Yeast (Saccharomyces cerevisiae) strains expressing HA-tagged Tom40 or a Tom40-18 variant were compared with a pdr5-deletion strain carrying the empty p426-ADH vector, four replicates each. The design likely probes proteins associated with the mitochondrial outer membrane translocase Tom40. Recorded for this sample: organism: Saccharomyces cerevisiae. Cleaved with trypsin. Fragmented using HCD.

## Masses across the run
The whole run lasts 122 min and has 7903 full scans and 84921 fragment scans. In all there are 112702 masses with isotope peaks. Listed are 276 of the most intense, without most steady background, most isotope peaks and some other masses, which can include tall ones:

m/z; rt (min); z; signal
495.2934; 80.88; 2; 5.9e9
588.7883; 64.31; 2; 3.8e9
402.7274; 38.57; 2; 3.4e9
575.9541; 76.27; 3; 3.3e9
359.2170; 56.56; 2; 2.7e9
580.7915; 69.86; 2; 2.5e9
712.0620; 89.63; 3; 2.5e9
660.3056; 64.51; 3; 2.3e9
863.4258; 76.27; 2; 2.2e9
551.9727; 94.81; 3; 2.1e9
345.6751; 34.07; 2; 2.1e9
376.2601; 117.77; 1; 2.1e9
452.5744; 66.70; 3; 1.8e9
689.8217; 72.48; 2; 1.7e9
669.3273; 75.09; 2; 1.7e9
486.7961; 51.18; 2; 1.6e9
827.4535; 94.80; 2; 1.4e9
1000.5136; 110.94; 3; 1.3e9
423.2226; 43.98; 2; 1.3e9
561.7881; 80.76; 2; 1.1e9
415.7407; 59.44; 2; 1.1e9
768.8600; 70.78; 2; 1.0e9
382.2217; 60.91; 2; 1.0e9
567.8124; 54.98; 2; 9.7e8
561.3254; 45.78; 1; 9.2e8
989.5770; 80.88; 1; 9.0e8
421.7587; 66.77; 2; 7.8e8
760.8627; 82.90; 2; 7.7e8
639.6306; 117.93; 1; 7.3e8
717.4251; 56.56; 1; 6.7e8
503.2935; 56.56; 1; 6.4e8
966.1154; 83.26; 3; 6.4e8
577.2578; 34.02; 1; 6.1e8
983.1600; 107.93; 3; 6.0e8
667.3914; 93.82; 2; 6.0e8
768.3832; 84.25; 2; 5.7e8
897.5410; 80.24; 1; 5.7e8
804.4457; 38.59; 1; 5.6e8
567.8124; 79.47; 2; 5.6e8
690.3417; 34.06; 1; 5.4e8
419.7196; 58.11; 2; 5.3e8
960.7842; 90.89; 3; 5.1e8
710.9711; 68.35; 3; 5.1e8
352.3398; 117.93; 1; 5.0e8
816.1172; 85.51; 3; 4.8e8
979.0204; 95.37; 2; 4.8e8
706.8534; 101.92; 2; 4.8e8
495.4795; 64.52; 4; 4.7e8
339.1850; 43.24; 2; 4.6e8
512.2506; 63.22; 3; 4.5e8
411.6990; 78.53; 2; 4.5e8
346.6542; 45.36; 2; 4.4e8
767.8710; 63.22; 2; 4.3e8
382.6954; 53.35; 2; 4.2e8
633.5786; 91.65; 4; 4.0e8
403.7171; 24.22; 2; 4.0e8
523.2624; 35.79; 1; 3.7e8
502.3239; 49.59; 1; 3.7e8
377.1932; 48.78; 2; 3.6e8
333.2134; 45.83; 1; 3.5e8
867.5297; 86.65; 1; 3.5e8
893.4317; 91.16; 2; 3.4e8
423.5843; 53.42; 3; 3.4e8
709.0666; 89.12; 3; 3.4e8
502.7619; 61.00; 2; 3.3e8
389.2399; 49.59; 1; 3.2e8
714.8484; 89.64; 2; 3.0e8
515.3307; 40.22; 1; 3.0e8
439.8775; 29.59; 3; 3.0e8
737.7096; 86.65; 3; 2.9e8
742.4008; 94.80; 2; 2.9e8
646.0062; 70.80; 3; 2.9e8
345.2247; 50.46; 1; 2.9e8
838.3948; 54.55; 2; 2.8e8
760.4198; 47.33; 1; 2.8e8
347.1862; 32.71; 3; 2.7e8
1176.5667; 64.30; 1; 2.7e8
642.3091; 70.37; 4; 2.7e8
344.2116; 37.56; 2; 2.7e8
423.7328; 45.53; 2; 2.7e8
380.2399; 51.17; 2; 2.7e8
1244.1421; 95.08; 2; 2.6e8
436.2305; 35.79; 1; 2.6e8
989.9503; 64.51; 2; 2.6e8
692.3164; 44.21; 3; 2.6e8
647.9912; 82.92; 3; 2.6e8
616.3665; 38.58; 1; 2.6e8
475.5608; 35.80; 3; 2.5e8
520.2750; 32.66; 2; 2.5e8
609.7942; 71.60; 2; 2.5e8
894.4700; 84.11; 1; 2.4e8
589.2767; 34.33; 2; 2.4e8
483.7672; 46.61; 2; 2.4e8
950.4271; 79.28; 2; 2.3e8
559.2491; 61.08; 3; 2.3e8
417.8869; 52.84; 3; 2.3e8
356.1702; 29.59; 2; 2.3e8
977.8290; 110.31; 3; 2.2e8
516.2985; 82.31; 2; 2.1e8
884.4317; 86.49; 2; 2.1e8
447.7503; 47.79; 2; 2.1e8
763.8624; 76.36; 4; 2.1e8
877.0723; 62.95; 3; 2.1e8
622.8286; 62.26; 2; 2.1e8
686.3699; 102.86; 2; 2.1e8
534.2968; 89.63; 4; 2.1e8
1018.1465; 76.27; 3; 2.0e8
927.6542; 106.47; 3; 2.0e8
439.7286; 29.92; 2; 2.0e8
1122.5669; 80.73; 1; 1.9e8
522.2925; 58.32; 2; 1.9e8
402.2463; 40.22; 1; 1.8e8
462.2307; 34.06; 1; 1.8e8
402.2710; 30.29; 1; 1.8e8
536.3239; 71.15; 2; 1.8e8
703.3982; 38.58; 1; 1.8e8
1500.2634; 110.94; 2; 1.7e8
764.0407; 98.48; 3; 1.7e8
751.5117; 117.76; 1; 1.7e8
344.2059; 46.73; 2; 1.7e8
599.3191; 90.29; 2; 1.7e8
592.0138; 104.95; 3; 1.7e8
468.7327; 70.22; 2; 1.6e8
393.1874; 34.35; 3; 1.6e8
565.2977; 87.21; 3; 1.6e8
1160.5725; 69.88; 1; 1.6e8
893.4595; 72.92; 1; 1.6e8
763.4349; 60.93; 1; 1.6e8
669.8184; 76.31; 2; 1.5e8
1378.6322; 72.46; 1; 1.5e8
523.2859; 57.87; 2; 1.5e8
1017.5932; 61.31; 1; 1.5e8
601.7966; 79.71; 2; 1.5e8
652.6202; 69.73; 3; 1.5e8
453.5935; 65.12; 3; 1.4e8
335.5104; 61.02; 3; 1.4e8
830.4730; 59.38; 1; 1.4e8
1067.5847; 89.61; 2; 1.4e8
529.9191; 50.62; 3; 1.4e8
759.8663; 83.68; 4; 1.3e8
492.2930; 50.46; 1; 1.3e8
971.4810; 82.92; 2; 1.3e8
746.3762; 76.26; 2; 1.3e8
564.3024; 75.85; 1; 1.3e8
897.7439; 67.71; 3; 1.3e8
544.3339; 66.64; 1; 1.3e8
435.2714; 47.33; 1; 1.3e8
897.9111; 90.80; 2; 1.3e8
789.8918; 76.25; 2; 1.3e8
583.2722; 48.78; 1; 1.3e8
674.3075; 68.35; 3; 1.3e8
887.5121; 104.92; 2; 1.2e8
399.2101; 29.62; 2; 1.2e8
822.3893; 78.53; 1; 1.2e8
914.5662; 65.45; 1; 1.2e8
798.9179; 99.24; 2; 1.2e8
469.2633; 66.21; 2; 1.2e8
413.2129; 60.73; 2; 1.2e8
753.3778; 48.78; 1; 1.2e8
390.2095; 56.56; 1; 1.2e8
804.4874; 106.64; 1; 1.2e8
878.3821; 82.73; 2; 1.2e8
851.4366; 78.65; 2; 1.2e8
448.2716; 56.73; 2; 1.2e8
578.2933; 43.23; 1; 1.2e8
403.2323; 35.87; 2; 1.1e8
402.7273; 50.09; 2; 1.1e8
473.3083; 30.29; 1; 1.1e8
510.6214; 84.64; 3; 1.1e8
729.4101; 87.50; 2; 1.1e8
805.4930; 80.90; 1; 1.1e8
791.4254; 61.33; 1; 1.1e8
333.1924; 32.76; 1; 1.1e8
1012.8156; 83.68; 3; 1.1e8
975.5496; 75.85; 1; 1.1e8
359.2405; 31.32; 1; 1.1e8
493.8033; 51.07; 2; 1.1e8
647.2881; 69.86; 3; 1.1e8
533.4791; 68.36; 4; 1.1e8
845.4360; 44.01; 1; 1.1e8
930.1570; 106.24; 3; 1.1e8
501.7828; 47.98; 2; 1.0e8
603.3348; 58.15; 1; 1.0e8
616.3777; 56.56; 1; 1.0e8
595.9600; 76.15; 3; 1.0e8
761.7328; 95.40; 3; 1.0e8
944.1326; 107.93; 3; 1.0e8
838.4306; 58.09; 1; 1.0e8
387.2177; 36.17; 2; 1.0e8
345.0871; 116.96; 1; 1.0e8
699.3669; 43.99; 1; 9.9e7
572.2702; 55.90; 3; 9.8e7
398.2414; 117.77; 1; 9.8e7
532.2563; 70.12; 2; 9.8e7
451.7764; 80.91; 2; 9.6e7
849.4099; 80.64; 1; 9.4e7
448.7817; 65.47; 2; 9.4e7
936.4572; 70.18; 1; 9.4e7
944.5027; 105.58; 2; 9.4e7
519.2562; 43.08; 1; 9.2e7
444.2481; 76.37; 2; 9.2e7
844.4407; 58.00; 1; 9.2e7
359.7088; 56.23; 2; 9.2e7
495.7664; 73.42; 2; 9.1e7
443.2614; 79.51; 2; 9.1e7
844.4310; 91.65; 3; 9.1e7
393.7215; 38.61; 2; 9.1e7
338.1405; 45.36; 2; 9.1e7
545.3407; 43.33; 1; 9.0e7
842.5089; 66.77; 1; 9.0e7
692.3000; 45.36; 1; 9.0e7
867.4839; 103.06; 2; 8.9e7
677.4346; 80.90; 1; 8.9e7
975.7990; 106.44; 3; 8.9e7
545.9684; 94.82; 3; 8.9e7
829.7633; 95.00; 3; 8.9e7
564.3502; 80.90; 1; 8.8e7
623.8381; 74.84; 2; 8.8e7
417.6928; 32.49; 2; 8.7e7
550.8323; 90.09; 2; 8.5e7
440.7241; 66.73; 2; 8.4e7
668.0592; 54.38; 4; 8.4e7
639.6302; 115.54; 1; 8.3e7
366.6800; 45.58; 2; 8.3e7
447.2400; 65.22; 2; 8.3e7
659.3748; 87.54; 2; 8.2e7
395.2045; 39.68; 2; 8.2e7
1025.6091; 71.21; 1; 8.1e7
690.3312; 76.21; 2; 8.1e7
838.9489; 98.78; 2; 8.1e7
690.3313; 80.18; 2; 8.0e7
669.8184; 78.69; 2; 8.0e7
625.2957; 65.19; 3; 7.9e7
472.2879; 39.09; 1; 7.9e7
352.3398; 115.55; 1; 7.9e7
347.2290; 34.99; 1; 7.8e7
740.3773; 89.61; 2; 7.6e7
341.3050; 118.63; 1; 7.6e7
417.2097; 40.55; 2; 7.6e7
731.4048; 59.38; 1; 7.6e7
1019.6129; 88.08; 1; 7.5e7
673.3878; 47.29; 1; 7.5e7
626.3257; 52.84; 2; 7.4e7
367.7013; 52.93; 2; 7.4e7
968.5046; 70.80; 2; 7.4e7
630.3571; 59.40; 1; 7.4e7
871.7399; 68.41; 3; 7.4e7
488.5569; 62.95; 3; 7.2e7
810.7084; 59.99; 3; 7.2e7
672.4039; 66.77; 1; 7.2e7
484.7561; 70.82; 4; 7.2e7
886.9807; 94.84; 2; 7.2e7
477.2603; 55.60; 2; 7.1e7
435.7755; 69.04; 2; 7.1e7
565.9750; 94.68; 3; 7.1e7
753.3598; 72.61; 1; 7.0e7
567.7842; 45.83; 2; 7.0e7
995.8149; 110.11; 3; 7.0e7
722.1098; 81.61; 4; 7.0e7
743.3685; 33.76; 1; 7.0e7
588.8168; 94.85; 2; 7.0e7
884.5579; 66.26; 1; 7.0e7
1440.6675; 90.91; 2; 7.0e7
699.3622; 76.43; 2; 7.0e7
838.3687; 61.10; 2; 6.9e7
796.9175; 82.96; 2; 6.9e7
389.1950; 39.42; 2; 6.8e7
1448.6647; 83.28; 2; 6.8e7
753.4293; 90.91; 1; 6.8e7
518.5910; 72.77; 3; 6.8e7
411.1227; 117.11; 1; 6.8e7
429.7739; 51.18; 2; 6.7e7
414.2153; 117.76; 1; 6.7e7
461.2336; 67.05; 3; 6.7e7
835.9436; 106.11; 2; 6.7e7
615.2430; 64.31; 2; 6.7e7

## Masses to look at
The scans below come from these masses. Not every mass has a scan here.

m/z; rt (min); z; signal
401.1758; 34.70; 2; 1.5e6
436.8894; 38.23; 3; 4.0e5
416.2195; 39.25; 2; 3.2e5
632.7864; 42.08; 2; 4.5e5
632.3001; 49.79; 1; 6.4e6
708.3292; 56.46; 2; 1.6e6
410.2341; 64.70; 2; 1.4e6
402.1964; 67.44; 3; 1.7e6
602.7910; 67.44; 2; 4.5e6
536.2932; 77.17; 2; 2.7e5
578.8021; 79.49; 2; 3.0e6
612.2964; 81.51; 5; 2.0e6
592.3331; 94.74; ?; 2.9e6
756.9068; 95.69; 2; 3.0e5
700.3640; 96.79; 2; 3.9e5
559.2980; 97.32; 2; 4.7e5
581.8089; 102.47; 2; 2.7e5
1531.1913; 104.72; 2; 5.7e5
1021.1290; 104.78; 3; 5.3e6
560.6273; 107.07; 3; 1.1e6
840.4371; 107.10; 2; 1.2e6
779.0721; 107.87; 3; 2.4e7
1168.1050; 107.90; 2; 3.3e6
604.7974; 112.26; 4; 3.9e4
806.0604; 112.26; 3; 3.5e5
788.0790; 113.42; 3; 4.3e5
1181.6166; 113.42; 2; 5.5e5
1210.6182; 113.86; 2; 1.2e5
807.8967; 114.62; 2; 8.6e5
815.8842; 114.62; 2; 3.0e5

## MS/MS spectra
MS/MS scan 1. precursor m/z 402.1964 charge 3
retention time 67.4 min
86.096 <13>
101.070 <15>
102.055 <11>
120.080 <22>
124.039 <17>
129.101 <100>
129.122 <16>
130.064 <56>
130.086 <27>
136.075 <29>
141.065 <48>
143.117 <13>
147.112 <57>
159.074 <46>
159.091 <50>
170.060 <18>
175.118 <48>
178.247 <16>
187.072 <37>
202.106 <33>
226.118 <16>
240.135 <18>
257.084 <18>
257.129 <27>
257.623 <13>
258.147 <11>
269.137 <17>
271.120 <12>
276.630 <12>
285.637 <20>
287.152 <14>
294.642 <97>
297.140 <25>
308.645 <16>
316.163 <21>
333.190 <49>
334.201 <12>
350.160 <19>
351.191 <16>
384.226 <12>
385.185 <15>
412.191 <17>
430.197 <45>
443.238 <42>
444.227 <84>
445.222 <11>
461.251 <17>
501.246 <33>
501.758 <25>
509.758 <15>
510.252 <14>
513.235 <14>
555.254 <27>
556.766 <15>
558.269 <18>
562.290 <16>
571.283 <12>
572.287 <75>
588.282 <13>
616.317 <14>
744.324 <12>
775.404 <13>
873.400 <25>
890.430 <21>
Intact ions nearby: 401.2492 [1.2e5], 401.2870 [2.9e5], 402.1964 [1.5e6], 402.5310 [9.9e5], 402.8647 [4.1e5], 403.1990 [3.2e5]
Top hit: GEKDWQQWK
Match probability: 99%
Ion assignments: 147.112 -> y1 +K | 333.190 -> y2 +W | 461.251 -> y3 +Q | 890.430 -> y6 +DWQ | 509.758 -> y7++ +K | 187.072 -> b2 +GE | 430.197 -> b4 +KD | 308.645 -> b5++ +W | 744.324 -> b6 +Q | 129.101 -> y1-H2O | 130.086 -> y1-NH3 | 316.163 -> y2-NH3 | 443.238 -> y3-H2O | 444.227 -> y3-NH3 | 572.287 -> y4-NH3 | 873.400 -> y6-NH3 | 501.246 -> y7-NH3++ | 412.191 -> b4-H2O | 159.074 -> a2 | 558.269 -> int(KDWQ) | 101.070 -> immonium Q | 102.055 -> immonium E | 159.091 -> immonium W

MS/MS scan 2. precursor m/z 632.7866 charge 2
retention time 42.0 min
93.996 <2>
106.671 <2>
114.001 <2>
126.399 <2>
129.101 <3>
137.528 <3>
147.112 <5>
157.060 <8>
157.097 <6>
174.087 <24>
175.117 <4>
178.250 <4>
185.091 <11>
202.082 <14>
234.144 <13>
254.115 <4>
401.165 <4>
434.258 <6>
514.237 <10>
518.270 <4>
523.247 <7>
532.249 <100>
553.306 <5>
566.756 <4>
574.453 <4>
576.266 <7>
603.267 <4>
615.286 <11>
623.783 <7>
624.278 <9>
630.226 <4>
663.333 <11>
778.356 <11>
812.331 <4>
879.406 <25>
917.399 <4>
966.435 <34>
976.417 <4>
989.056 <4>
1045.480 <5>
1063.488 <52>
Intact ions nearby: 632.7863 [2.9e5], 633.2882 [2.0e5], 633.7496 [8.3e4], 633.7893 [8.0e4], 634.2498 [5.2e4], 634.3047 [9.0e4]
Top hit: NSPSTDNDSISK
Match probability: 99%
Ion assignments: 147.112 -> y1 +K | 234.144 -> y2 +S | 434.258 -> y4 +SI | 663.333 -> y6 +ND | 778.356 -> y7 +D | 879.406 -> y8 +T | 966.435 -> y9 +S | 1063.488 -> y10 +P | 532.249 -> y10++ | 202.082 -> b2 +NS | 129.101 -> y1-H2O | 1045.480 -> y10-H2O | 523.247 -> y10-H2O++ | 566.756 -> y11-H2O++ | 174.087 -> a2 | 623.783 -> parent-H2O++ | 157.097 -> int(SP-CO) | 185.091 -> int(SP) | 401.165 -> int(PSTD)

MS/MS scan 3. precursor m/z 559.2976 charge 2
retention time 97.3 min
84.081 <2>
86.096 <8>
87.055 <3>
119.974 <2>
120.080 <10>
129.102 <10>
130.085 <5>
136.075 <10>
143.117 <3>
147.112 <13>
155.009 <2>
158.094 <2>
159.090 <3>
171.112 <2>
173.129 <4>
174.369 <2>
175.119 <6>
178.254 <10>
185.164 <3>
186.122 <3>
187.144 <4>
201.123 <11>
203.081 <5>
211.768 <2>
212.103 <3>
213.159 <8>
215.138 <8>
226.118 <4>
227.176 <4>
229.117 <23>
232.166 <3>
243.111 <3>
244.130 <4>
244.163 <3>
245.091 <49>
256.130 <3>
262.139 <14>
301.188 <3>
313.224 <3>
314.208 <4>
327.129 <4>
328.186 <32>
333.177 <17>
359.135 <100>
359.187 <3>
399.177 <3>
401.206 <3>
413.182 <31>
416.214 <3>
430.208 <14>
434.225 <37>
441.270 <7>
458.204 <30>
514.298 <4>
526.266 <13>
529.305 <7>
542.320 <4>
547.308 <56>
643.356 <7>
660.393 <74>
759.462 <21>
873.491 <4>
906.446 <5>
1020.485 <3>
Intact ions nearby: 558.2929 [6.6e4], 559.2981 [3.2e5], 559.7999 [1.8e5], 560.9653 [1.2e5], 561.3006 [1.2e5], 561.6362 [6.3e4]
Top hit: FN(-nh3)NVLLTADK
Match probability: 70%
Ion assignments: 147.112 -> y1 +K | 262.139 -> y2 +D | 333.177 -> y3 +A | 434.225 -> y4 +T | 547.308 -> y5 +L | 660.393 -> y6 +L | 759.462 -> y7 +V | 245.091 -> b2 +FN(-nh3) | 359.135 -> b3 +N | 458.204 -> b4 +V | 129.102 -> y1-H2O | 130.085 -> y1-NH3 | 244.130 -> y2-H2O | 416.214 -> y4-H2O | 430.208 -> a4 | 185.164 -> int(VL-CO) | 187.144 -> int(LT-CO) | 213.159 -> int(VL) | 215.138 -> int(LT) | 227.176 -> int(LL) | 401.206 -> int(LTAD) | 84.081 -> immonium K-NH3 | 86.096 -> immonium L/I | 87.055 -> immonium N | 120.080 -> immonium F

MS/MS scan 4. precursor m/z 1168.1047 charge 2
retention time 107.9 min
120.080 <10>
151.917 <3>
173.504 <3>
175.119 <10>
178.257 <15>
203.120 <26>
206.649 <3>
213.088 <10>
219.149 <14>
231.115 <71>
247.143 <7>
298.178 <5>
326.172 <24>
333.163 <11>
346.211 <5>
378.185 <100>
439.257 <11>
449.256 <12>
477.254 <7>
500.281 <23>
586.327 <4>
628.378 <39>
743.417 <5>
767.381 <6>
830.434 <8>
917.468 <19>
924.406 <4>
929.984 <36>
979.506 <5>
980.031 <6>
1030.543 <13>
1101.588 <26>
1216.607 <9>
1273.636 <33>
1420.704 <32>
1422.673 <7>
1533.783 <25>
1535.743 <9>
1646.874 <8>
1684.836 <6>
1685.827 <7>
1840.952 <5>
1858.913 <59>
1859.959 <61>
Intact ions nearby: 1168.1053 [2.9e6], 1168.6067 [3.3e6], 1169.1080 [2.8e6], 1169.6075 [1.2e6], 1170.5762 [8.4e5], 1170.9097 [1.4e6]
Top hit: MVFVPDILFGDAISSDKPIDR
Match probability: 99%
Ion assignments: 175.119 -> y1 +R | 500.281 -> y4 +PID | 628.378 -> y5 +K | 830.434 -> y7 +SD | 917.468 -> y8 +S | 1030.543 -> y9 +I | 1101.588 -> y10 +A | 1216.607 -> y11 +D | 1273.636 -> y12 +G | 1420.704 -> y13 +F | 1533.783 -> y14 +L | 1646.874 -> y15 +I | 929.984 -> y17++ +PD | 979.506 -> y18++ +V | 231.115 -> b2 +MV | 378.185 -> b3 +F | 477.254 -> b4 +V | 1840.952 -> y17-H2O | 203.120 -> a2 | 449.256 -> a4 | 213.088 -> int(PD) | 219.149 -> int(VF-CO) | 247.143 -> int(VF) | 326.172 -> int(PDI) | 346.211 -> int(VFV) | 439.257 -> int(PDIL) | 120.080 -> immonium F

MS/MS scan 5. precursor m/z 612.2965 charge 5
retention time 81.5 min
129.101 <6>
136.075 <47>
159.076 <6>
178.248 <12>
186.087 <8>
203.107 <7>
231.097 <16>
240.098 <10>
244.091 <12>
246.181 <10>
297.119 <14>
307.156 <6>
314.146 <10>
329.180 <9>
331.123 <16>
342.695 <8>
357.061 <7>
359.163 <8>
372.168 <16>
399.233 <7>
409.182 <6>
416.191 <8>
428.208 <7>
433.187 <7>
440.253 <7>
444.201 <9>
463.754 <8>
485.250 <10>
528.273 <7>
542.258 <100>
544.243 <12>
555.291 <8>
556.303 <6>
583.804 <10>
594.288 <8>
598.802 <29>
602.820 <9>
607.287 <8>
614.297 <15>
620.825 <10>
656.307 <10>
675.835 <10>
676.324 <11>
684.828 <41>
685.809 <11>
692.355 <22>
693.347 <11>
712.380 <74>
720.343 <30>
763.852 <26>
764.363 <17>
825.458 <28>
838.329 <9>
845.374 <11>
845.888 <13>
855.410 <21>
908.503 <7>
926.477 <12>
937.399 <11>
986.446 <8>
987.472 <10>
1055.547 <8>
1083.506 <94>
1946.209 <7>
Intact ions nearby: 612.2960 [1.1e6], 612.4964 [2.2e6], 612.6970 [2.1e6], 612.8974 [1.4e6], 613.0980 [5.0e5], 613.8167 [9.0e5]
Top hit: unidentified

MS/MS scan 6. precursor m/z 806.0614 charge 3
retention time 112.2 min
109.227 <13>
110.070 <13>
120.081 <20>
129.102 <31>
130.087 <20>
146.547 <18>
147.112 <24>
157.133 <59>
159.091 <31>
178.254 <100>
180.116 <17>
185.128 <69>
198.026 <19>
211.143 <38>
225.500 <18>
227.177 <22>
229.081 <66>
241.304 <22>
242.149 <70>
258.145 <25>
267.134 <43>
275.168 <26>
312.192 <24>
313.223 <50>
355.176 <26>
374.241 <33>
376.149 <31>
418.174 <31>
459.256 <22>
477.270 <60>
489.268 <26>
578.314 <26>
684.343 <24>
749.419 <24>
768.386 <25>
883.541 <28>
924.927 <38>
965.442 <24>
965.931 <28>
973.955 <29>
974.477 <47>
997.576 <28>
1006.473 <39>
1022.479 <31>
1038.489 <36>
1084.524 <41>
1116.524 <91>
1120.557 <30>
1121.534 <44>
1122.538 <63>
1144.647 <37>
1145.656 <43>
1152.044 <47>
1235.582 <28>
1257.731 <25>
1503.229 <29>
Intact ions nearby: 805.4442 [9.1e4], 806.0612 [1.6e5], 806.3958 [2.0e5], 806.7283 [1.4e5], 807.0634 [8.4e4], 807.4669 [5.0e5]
Top hit: LAGVEVSELIQM(ox)DLDLFDVQK and a potassium ion in place of a proton (+37.956 Da), position not fixed by the fragments
Match probability: 90%
Ion assignments: 147.112 -> y1 +K | 275.168 -> y2 +Q | 374.241 -> y3 +V | 489.268 -> y4 +D | 749.419 -> y6 +LF | 973.955 -> y16++ | 1038.489 -> y17++ +E | 1116.524 -> y19++ +GV | 1152.044 -> y20++ +A | 185.128 -> b2 +LA | 242.149 -> b3 +G | 129.102 -> y1-H2O | 130.087 -> y1-NH3 | 258.145 -> y2-NH3 | 965.442 -> y16-NH3++ | 1084.524 -> y19-CH4SO++ | 157.133 -> a2 | 120.081 -> immonium F

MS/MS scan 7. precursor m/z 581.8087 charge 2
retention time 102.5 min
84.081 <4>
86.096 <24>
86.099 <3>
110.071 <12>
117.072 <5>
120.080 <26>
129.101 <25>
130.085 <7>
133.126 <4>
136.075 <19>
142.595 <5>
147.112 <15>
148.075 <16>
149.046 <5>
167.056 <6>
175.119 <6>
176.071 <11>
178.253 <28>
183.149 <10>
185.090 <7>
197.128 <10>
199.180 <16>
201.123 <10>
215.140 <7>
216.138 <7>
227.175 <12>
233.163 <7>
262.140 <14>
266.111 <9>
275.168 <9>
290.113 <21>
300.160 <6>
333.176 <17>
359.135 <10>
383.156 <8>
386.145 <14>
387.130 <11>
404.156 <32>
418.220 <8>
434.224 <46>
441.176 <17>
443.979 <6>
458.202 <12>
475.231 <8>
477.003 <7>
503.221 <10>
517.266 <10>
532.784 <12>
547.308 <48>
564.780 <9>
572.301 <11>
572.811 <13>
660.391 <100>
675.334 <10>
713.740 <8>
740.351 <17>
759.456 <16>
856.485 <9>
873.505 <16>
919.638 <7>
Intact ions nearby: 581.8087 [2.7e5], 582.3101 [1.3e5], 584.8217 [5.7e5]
Top hit: (fo)-FNNVLLTADK
Match probability: 85%
Ion assignments: 147.112 -> y1 +K | 262.140 -> y2 +D | 333.176 -> y3 +A | 434.224 -> y4 +T | 547.308 -> y5 +L | 660.391 -> y6 +L | 759.456 -> y7 +V | 873.505 -> y8 +N | 176.071 -> b1 +(fo)-F | 290.113 -> b2 +N | 404.156 -> b3 +N | 503.221 -> b4 +V | 129.101 -> y1-H2O | 130.085 -> y1-NH3 | 386.145 -> b3-H2O | 387.130 -> b3-NH3 | 148.075 -> a1 | 475.231 -> a4 | 197.128 -> int(LT-H2O) | 199.180 -> int(LL-CO) | 215.140 -> int(LT) | 227.175 -> int(LL) | 84.081 -> immonium K-NH3 | 86.096 -> immonium L/I | 120.080 -> immonium F

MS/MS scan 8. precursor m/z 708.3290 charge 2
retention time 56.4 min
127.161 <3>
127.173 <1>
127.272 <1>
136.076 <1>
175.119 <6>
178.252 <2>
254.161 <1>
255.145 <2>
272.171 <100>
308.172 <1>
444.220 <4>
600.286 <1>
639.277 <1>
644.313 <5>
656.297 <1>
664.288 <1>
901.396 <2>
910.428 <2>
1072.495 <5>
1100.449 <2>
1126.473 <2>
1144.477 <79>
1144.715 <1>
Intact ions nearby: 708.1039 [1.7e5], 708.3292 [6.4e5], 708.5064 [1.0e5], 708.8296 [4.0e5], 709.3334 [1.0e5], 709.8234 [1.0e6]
Top hit: GGESGTPDTARDPR
Match probability: 60%
Ion assignments: 175.119 -> y1 +R | 272.171 -> y2 +P | 1144.477 -> b12 | 254.161 -> y2-H2O | 255.145 -> y2-NH3 | 910.428 -> y8-NH3 | 1126.473 -> b12-H2O | 444.220 -> int(DTAR) | 656.297 -> int(PDTARD)

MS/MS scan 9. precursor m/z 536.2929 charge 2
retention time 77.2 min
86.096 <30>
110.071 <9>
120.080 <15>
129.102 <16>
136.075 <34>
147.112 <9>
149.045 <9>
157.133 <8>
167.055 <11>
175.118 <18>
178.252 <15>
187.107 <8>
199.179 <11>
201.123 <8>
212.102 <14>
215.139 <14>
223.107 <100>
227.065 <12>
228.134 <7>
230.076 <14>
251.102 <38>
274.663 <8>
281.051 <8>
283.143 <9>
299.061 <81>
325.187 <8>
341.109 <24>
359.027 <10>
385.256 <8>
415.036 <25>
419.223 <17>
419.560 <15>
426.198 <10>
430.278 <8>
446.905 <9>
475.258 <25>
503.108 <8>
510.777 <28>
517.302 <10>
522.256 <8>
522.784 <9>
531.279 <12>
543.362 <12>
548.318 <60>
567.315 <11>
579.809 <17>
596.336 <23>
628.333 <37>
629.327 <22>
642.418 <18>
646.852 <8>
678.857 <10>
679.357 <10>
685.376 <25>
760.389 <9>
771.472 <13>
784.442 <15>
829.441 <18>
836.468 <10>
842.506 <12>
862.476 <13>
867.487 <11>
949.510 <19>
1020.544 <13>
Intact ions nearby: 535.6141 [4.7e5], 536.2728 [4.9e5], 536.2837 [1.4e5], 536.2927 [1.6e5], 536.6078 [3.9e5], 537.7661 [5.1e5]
Top hit: NDAEVLLAAR
Match probability: 90%
Ion assignments: 175.118 -> y1 +R | 430.278 -> y4 +LAA | 543.362 -> y5 +L | 642.418 -> y6 +V | 771.472 -> y7 +E | 842.506 -> y8 +A | 230.076 -> b2 +ND | 86.096 -> immonium L/I

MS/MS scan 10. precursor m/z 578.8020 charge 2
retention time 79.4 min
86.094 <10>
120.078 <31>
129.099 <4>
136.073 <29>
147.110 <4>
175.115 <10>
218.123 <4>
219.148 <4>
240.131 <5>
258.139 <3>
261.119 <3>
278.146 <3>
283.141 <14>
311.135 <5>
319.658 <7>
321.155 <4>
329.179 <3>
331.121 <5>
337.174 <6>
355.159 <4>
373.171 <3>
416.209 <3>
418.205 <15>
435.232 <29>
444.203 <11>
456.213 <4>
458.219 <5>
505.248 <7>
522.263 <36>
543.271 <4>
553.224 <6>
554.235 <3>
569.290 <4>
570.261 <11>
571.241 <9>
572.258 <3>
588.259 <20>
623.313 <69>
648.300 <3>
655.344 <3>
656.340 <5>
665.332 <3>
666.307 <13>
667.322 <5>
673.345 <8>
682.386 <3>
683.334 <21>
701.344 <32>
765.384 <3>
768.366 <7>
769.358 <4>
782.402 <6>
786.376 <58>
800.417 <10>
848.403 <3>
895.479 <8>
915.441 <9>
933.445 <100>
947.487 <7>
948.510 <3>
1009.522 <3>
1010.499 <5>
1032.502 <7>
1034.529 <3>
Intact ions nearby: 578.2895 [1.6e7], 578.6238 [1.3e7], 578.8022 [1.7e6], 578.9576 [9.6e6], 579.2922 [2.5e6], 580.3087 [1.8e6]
Top hit: FNNVLLTADK with a sodium ion in place of a proton (+21.982 Da); the site is not settled
Match probability: 40%
Ion assignments: 147.110 -> y1 +K | 355.159 -> y3 +AD(na) | 456.213 -> y4 +T | 569.290 -> y5 +L | 682.386 -> y6 +L | 895.479 -> y8 +NV | 1009.522 -> y9 +N | 1010.499 -> b9 | 86.094 -> immonium L/I | 120.078 -> immonium F

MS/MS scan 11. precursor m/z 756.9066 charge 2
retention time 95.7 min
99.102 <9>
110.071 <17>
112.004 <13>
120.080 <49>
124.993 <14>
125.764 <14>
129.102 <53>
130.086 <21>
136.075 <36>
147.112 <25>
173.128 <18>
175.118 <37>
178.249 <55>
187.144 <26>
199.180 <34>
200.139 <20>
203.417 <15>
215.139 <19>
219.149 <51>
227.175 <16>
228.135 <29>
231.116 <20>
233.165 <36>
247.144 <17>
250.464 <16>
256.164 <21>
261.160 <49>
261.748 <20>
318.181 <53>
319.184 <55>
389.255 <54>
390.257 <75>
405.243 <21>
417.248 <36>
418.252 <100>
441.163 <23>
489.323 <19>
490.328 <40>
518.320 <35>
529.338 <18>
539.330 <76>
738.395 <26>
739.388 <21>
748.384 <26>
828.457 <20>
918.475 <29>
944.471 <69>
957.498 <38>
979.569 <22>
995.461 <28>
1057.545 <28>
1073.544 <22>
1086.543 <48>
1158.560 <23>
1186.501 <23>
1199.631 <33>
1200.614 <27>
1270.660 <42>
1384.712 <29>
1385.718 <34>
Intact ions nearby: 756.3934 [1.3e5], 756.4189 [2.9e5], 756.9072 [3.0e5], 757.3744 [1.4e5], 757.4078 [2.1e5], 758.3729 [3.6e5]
Top hit: KNALEEYIYTLR
Match probability: 99%
Ion assignments: 175.118 -> y1 +R | 389.255 -> y3 +TL | 828.457 -> y6 +YIY | 957.498 -> y7 +E | 1086.543 -> y8 +E | 1199.631 -> y9 +L | 1270.660 -> y10 +A | 1384.712 -> y11 +N | 944.471 -> b8-NH3 | 748.384 -> parent-NH3++ | 136.075 -> immonium Y | 1385.718 -> y11 isotope

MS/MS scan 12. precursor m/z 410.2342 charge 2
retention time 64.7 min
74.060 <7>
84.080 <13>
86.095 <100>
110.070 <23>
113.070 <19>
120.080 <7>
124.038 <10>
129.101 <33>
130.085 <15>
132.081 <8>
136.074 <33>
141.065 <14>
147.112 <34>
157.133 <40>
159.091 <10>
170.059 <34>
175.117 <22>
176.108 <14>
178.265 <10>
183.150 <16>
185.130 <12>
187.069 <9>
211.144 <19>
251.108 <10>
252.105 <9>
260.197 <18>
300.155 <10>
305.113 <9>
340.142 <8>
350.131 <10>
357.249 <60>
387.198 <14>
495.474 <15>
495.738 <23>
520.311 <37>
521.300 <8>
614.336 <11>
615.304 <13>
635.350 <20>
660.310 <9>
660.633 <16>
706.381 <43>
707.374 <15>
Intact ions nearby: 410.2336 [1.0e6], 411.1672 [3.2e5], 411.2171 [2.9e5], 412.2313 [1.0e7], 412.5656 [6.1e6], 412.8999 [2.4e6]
Top hit: LADYPIK
Match probability: 99%
Ion assignments: 147.112 -> y1 +K | 260.197 -> y2 +I | 357.249 -> y3 +P | 520.311 -> y4 +Y | 635.350 -> y5 +D | 706.381 -> y6 +A | 185.130 -> b2 +LA | 300.155 -> b3 +D | 129.101 -> y1-H2O | 130.085 -> y1-NH3 | 157.133 -> a2 | 183.150 -> int(PI-CO) | 187.069 -> int(AD) | 211.144 -> int(PI) | 84.080 -> immonium K-NH3 | 86.095 -> immonium L/I | 136.074 -> immonium Y

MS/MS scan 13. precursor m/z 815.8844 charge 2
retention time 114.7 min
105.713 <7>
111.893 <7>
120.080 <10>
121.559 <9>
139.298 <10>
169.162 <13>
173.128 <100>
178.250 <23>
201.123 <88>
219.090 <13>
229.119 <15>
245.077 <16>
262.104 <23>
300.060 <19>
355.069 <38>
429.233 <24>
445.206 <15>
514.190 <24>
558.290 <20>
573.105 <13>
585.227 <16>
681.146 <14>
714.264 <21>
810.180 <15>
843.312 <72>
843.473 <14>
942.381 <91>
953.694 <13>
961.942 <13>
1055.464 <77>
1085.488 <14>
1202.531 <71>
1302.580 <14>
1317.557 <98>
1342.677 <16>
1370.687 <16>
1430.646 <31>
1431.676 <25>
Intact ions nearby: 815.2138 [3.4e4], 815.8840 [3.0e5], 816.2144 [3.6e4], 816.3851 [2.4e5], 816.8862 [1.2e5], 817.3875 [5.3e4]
Top hit: SLIDFLVEEATLNE, carrying a potassium ion in place of a proton (+37.956 Da) at an undetermined site
Match probability: 90%
Ion assignments: 300.060 -> y2 +NE(k) | 514.190 -> y4 +TL | 585.227 -> y5 +A | 714.264 -> y6 +E | 843.312 -> y7 +E | 942.381 -> y8 +V | 1055.464 -> y9 +L | 1202.531 -> y10 +F | 1317.557 -> y11 +D | 1430.646 -> y12 +I | 201.123 -> b2 +SL | 429.233 -> b4 +ID | 558.290 -> b5-H2O | 173.128 -> a2 | 229.119 -> int(ID) | 120.080 -> immonium F

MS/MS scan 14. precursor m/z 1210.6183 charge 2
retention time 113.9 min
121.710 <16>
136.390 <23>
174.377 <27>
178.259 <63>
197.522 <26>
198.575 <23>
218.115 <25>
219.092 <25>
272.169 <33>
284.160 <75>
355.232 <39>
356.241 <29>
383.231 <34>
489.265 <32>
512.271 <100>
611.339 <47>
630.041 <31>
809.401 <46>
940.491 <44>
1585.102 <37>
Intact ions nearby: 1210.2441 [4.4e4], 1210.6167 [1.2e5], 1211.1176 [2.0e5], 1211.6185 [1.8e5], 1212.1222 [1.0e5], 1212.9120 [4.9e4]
Top hit: (ac)-LAGVEVSELIQM(ox)DLDLFDVQK
Match probability: 40%
Ion assignments: 489.265 -> y4 | 284.160 -> b3 +(ac)-LAG | 383.231 -> b4 +V | 512.271 -> b5 +E | 611.339 -> b6 +V | 940.491 -> b9 +SEL | 809.401 -> b8-H2O | 355.232 -> a4

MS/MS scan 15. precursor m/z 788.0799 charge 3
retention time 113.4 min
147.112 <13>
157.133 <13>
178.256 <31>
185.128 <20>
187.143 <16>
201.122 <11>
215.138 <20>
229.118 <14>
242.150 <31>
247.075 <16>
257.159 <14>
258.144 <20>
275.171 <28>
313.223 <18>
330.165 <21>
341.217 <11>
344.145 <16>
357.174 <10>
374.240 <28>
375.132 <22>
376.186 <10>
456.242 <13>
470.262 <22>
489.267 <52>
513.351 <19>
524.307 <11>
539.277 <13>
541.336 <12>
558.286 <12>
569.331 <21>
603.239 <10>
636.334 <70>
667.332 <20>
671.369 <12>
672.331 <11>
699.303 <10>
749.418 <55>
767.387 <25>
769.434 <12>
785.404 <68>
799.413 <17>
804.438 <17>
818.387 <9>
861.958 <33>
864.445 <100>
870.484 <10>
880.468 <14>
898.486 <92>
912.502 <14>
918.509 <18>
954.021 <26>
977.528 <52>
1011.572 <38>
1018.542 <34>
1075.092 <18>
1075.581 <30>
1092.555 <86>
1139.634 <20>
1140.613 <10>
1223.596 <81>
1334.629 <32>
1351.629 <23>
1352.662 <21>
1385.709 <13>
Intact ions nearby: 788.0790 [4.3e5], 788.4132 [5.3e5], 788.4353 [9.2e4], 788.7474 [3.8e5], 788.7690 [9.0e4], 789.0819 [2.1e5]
Against scan 6, this peptide measures about 53.94 Da lighter. Recurring here: scan 6's b2, b3, y1, y2, y3, y4 and y6.
Top hit: LAGVEVSELIQMDLDLFDVQK
Match probability: 99%
Ion assignments: 147.112 -> y1 +K | 275.171 -> y2 +Q | 374.240 -> y3 +V | 489.267 -> y4 +D | 636.334 -> y5 +F | 749.418 -> y6 +L | 864.445 -> y7 +D | 977.528 -> y8 +L | 1092.555 -> y9 +D | 1223.596 -> y10 +M | 185.128 -> b2 +LA | 242.150 -> b3 +G | 341.217 -> b4 +V | 470.262 -> b5 +E | 569.331 -> b6 +V | 785.404 -> b8 +SE | 898.486 -> b9 +L | 1011.572 -> b10 +I | 1139.634 -> b11 +Q | 1385.709 -> b13 +MD | 257.159 -> y2-H2O | 258.144 -> y2-NH3 | 1334.629 -> y11-NH3 | 667.332 -> y11-H2O++ | 767.387 -> b8-H2O | 880.468 -> b9-H2O | 157.133 -> a2 | 313.223 -> a4 | 541.336 -> a6 | 201.122 -> int(VE-CO) | 229.118 -> int(VE) | 247.075 -> int(MD) | 330.165 -> int(SEL) | 344.145 -> int(DLD) | 357.174 -> int(AGVE) | 375.132 -> int(QMD) | 376.186 -> int(DLF)

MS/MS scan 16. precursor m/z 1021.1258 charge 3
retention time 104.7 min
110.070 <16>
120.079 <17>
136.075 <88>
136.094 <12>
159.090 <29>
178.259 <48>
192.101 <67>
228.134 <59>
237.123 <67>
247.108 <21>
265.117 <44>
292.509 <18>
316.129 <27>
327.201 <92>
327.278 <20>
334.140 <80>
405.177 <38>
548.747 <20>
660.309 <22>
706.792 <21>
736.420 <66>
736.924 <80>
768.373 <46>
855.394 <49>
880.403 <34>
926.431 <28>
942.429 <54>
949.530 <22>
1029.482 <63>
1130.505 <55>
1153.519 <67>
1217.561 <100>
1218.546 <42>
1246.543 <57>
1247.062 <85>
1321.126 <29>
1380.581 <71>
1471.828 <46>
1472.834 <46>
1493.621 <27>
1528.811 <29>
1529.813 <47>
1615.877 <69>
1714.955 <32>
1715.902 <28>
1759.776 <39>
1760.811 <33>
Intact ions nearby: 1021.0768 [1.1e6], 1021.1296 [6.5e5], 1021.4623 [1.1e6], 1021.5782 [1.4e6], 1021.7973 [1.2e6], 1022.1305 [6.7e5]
Top hit: YTSAFWGENFVHELYSTSSSSTSSSATK
Match probability: 90%
Ion assignments: 768.373 -> y8 | 855.394 -> y9 +S | 942.429 -> y10 +S | 1029.482 -> y11 +S | 1130.505 -> y12 +T | 1217.561 -> y13 +S | 1380.581 -> y14 +Y | 1759.776 -> y17 +HEL | 880.403 -> y17++ | 1153.519 -> y22++ | 1246.543 -> y23++ +W | 265.117 -> b2 +YT | 247.108 -> b2-H2O | 334.140 -> b3-H2O | 405.177 -> b4-H2O | 237.123 -> a2 | 110.070 -> immonium H | 120.079 -> immonium F | 136.075 -> immonium Y | 159.090 -> immonium W

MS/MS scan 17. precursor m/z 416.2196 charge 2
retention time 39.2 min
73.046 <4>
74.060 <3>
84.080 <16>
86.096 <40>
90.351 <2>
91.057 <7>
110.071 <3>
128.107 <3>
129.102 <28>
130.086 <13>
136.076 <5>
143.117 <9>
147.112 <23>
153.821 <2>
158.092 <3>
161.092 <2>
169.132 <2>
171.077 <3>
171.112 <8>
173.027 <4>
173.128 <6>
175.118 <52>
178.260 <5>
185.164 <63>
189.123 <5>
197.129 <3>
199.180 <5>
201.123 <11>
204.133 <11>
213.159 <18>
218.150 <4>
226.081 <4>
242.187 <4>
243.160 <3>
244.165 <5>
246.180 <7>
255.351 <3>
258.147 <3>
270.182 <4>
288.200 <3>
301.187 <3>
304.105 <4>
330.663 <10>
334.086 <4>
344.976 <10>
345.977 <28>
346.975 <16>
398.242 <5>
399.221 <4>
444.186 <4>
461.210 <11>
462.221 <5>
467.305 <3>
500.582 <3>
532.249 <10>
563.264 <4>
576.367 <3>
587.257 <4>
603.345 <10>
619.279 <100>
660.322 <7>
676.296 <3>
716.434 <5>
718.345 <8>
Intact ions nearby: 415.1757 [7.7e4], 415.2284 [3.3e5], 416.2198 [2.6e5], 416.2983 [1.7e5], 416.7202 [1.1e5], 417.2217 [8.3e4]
Top hit: LVSAGNDR
Match probability: 85%
Ion assignments: 175.118 -> y1 +R | 461.210 -> y4 +GND | 532.249 -> y5 +A | 619.279 -> y6 +S | 718.345 -> y7 +V | 213.159 -> b2 +LV | 158.092 -> y1-NH3 | 444.186 -> y4-NH3 | 185.164 -> a2 | 86.096 -> immonium L/I

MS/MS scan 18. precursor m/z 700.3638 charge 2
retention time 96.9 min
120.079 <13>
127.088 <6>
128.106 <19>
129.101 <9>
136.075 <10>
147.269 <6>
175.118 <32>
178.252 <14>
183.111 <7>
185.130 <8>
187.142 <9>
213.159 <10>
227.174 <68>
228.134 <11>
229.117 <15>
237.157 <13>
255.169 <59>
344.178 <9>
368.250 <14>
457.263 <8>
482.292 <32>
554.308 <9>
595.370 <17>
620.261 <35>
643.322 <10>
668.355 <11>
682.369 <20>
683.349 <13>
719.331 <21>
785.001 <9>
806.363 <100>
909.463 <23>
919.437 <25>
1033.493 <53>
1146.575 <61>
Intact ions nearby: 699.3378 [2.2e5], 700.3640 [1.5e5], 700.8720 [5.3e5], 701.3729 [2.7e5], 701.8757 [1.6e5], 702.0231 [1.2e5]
Top hit: not identified

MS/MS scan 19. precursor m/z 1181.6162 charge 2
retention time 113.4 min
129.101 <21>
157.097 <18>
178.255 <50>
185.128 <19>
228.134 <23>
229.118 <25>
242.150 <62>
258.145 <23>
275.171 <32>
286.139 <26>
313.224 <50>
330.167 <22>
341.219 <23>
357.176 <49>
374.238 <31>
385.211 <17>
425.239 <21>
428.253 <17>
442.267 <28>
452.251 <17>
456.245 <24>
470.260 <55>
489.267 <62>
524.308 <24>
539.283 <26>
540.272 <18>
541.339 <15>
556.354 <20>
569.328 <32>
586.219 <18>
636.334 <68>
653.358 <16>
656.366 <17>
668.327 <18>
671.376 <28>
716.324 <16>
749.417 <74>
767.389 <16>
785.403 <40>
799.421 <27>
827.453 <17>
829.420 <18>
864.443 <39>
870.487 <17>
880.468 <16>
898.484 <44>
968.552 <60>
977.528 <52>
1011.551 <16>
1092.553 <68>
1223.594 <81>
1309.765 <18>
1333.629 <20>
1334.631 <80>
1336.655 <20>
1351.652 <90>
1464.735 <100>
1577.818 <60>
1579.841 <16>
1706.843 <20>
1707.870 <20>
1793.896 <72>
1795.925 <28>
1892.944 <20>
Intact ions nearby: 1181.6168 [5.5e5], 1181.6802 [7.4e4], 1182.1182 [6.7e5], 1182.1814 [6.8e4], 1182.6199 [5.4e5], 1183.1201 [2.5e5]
The same neutral mass as scan 15, at another charge and at about the same time. Shared peaks include scan 15's y3, y4, y5, y6, y7, y8, y9 and y10.
Top hit: LAGVEVSELIQMDLDLFDVQK
Match probability: 99%
Ion assignments: 275.171 -> y2 +QK | 374.238 -> y3 +V | 489.267 -> y4 +D | 636.334 -> y5 +F | 749.417 -> y6 +L | 864.443 -> y7 +D | 977.528 -> y8 +L | 1092.553 -> y9 +D | 1223.594 -> y10 +M | 1351.652 -> y11 +Q | 1464.735 -> y12 +I | 1577.818 -> y13 +L | 1793.896 -> y15 +SE | 1892.944 -> y16 +V | 185.128 -> b2 +LA | 242.150 -> b3 +G | 341.219 -> b4 +V | 470.260 -> b5 +E | 569.328 -> b6 +V | 656.366 -> b7 +S | 785.403 -> b8 +E | 898.484 -> b9 +L | 129.101 -> y1-H2O | 258.145 -> y2-NH3 | 1334.631 -> y11-NH3 | 452.251 -> b5-H2O | 767.389 -> b8-H2O | 880.468 -> b9-H2O | 313.224 -> a4 | 442.267 -> a5 | 870.487 -> a9 | 157.097 -> int(GV) | 228.134 -> int(VQ) | 229.118 -> int(VE) | 286.139 -> int(GVE) | 330.167 -> int(SEL) | 357.176 -> int(AGVE)

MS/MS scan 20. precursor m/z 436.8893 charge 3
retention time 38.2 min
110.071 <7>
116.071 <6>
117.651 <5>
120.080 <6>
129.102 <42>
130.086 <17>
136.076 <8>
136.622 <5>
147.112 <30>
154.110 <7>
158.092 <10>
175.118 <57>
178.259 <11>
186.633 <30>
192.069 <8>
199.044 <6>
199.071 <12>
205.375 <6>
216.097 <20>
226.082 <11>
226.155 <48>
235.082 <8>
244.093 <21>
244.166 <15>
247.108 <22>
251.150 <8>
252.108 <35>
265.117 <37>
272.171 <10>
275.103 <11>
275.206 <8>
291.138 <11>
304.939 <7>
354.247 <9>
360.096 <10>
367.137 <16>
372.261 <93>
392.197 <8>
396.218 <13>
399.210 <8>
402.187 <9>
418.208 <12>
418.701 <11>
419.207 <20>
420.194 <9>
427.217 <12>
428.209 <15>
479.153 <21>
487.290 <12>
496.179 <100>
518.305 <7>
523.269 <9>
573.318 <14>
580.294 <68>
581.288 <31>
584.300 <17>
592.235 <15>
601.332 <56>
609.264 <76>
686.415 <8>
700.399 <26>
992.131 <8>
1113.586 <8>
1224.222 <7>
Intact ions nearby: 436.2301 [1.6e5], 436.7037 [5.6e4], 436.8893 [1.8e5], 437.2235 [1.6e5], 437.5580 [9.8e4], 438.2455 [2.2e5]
Top hit: NHDEIVNDPKK
Match probability: 99%
Ion assignments: 147.112 -> y1 +K | 275.206 -> y2 +K | 372.261 -> y3 +P | 186.633 -> y3++ | 487.290 -> y4 +D | 601.332 -> y5 +N | 700.399 -> y6 +V | 252.108 -> b2 +NH | 367.137 -> b3 +D | 496.179 -> b4 +E | 609.264 -> b5 +I | 129.102 -> y1-H2O | 130.086 -> y1-NH3 | 354.247 -> y3-H2O | 584.300 -> y5-NH3 | 235.082 -> b2-NH3 | 479.153 -> b4-NH3 | 592.235 -> b5-NH3 | 226.155 -> int(PK) | 110.071 -> immonium H

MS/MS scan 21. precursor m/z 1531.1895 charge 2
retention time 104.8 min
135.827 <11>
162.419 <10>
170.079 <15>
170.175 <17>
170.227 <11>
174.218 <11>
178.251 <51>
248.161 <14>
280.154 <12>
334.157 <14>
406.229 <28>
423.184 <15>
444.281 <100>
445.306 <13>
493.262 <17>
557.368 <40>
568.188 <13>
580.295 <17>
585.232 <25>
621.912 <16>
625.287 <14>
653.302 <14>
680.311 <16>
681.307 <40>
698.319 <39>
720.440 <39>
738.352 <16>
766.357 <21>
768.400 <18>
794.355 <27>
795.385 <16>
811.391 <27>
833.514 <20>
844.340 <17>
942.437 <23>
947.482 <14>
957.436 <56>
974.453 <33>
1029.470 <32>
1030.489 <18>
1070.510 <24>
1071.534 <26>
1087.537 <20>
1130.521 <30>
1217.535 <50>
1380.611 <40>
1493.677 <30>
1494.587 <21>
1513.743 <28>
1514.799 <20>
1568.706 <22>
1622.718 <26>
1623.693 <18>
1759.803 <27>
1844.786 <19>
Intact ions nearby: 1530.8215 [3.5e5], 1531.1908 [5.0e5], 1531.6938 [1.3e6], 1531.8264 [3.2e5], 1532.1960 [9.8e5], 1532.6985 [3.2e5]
Same neutral mass as scan 16, at another charge and at about the same time. Shared peaks include that scan's y10, y11, y12, y13, y14 and y17.
Top hit: YTSAFWGENFVHELYSTSSSSTSSSATK
Match probability: 90%
Ion assignments: 248.161 -> y2 +TK | 406.229 -> y4 +SA | 493.262 -> y5 +S | 580.295 -> y6 +S | 942.437 -> y10 | 1029.470 -> y11 +S | 1130.521 -> y12 +T | 1217.535 -> y13 +S | 1380.611 -> y14 +Y | 1493.677 -> y15 +L | 1622.718 -> y16 +E | 1759.803 -> y17 +H | 423.184 -> b4 | 1568.706 -> b13 | 738.352 -> y15-H2O++ | 957.436 -> b16-H2O++

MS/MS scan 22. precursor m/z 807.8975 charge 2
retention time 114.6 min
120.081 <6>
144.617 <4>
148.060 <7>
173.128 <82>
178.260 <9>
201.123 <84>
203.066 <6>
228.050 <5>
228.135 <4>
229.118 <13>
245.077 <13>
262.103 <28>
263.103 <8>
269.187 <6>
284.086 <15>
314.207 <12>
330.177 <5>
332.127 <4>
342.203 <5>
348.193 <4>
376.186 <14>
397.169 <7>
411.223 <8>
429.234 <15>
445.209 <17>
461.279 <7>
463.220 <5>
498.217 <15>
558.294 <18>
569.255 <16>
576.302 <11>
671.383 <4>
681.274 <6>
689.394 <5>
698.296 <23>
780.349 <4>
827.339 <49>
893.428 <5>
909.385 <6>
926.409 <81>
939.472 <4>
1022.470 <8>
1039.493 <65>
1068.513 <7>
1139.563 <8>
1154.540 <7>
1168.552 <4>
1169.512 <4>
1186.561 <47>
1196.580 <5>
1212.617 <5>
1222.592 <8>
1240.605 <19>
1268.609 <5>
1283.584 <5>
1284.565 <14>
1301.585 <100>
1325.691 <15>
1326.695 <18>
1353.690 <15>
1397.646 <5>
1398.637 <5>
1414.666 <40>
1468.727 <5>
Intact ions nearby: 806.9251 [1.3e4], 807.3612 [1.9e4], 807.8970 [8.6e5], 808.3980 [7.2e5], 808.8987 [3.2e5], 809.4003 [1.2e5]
Relative to scan 13, the neutral mass is about 15.97 Da lighter. The peaks in common include scan 13's b2 and b4. Shifted by that mass: that scan's y7 to 827.339, y8 to 926.409, y9 to 1039.493, y10 to 1186.561, y11 to 1301.585.
Top hit: SLIDFLVEEATLNE with a sodium ion in place of a proton (+21.982 Da) (unlocalised)
Match probability: 90%
Ion assignments: 148.060 -> y1 +E | 262.103 -> y2 +N | 827.339 -> y7 | 926.409 -> y8 +V | 1039.493 -> y9 +L | 1186.561 -> y10 +F | 1301.585 -> y11 +D | 1414.666 -> y12 +I | 201.123 -> b2 +SL | 314.207 -> b3 +I | 429.234 -> b4 +D | 576.302 -> b5 +F | 939.472 -> b8 +LVE(na) | 1068.513 -> b9 +E | 1139.563 -> b10 +A | 1240.605 -> b11 +T | 1353.690 -> b12 +L | 245.077 -> y2-NH3 | 909.385 -> y8-NH3 | 1022.470 -> y9-NH3 | 1168.552 -> y10-H2O | 1283.584 -> y11-H2O | 1284.565 -> y11-NH3 | 1397.646 -> y12-NH3 | 411.223 -> b4-H2O | 558.294 -> b5-H2O | 1222.592 -> b11-H2O | 173.128 -> a2 | 1212.617 -> a11 | 1325.691 -> a12 | 228.135 -> int(LN) | 229.118 -> int(ID) | 263.103 -> int(DF) | 342.203 -> int(LID) | 376.186 -> int(IDF) | 120.081 -> immonium F | 1326.695 -> a12 isotope | 1398.637 -> y12-NH3 isotope

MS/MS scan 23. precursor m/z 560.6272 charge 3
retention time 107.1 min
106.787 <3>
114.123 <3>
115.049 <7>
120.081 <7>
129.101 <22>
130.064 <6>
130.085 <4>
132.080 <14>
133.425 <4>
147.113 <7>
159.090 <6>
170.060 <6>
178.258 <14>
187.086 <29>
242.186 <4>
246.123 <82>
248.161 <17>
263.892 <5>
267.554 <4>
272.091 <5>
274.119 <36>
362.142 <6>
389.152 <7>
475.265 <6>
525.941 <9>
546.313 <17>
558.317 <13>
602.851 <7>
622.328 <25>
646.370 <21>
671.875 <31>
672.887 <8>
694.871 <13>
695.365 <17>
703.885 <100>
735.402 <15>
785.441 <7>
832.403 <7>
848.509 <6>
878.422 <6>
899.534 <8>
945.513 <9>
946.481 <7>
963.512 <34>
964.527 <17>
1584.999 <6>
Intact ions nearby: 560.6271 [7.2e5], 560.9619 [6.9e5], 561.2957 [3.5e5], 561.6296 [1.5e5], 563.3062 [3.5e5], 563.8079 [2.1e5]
Top hit: SWDSLKDLIM(ox)QVTK
Match probability: 99%
Ion assignments: 147.113 -> y1 +K | 248.161 -> y2 +T | 622.328 -> y5 +M(ox)QV | 735.402 -> y6 +I | 963.512 -> y8 +DL | 546.313 -> y9++ +K | 602.851 -> y10++ +L | 646.370 -> y11++ +S | 703.885 -> y12++ +D | 274.119 -> b2 +SW | 389.152 -> b3 +D | 129.101 -> y1-H2O | 130.085 -> y1-NH3 | 945.513 -> y8-H2O | 946.481 -> y8-NH3 | 694.871 -> y12-H2O++ | 695.365 -> y12-NH3++ | 246.123 -> a2 | 242.186 -> int(LK) | 159.090 -> immonium W

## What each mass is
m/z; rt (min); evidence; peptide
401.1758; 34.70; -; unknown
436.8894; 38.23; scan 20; NHDEIVNDPKK
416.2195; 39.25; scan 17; LVSAGNDR
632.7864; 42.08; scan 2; NSPSTDNDSISK
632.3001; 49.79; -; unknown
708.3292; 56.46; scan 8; GGESGTPDTARDPR (uncertain)
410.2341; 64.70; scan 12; LADYPIK
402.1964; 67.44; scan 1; GEKDWQQWK
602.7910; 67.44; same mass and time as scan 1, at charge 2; GEKDWQQWK
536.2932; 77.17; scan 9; NDAEVLLAAR
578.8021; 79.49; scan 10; FNNVLLTADK with a sodium ion in place of a proton (+21.982 Da); the site is not settled (only a guess)
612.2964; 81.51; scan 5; unknown
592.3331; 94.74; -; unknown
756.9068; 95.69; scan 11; KNALEEYIYTLR
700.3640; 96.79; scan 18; unknown
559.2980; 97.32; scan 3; FN(-nh3)NVLLTADK (uncertain)
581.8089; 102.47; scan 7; (fo)-FNNVLLTADK
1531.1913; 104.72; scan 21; YTSAFWGENFVHELYSTSSSSTSSSATK
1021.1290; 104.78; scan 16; YTSAFWGENFVHELYSTSSSSTSSSATK
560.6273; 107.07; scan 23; SWDSLKDLIM(ox)QVTK
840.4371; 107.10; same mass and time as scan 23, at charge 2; SWDSLKDLIM(ox)QVTK
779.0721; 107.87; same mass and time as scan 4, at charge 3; MVFVPDILFGDAISSDKPIDR
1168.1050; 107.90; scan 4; MVFVPDILFGDAISSDKPIDR
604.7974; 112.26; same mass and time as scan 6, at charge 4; LAGVEVSELIQM(ox)DLDLFDVQK with a potassium ion in place of a proton (+37.956 Da) (unlocalised)
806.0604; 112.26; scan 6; LAGVEVSELIQM(ox)DLDLFDVQK with a potassium ion in place of a proton (+37.956 Da); the site is not settled
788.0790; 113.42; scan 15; LAGVEVSELIQMDLDLFDVQK
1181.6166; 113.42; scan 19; LAGVEVSELIQMDLDLFDVQK
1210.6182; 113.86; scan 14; (ac)-LAGVEVSELIQM(ox)DLDLFDVQK (only a guess)
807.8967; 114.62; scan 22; SLIDFLVEEATLNE + a sodium ion in place of a proton (+21.982 Da) (site open)
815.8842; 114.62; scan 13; SLIDFLVEEATLNE with a potassium ion in place of a proton (+37.956 Da) (unlocalised)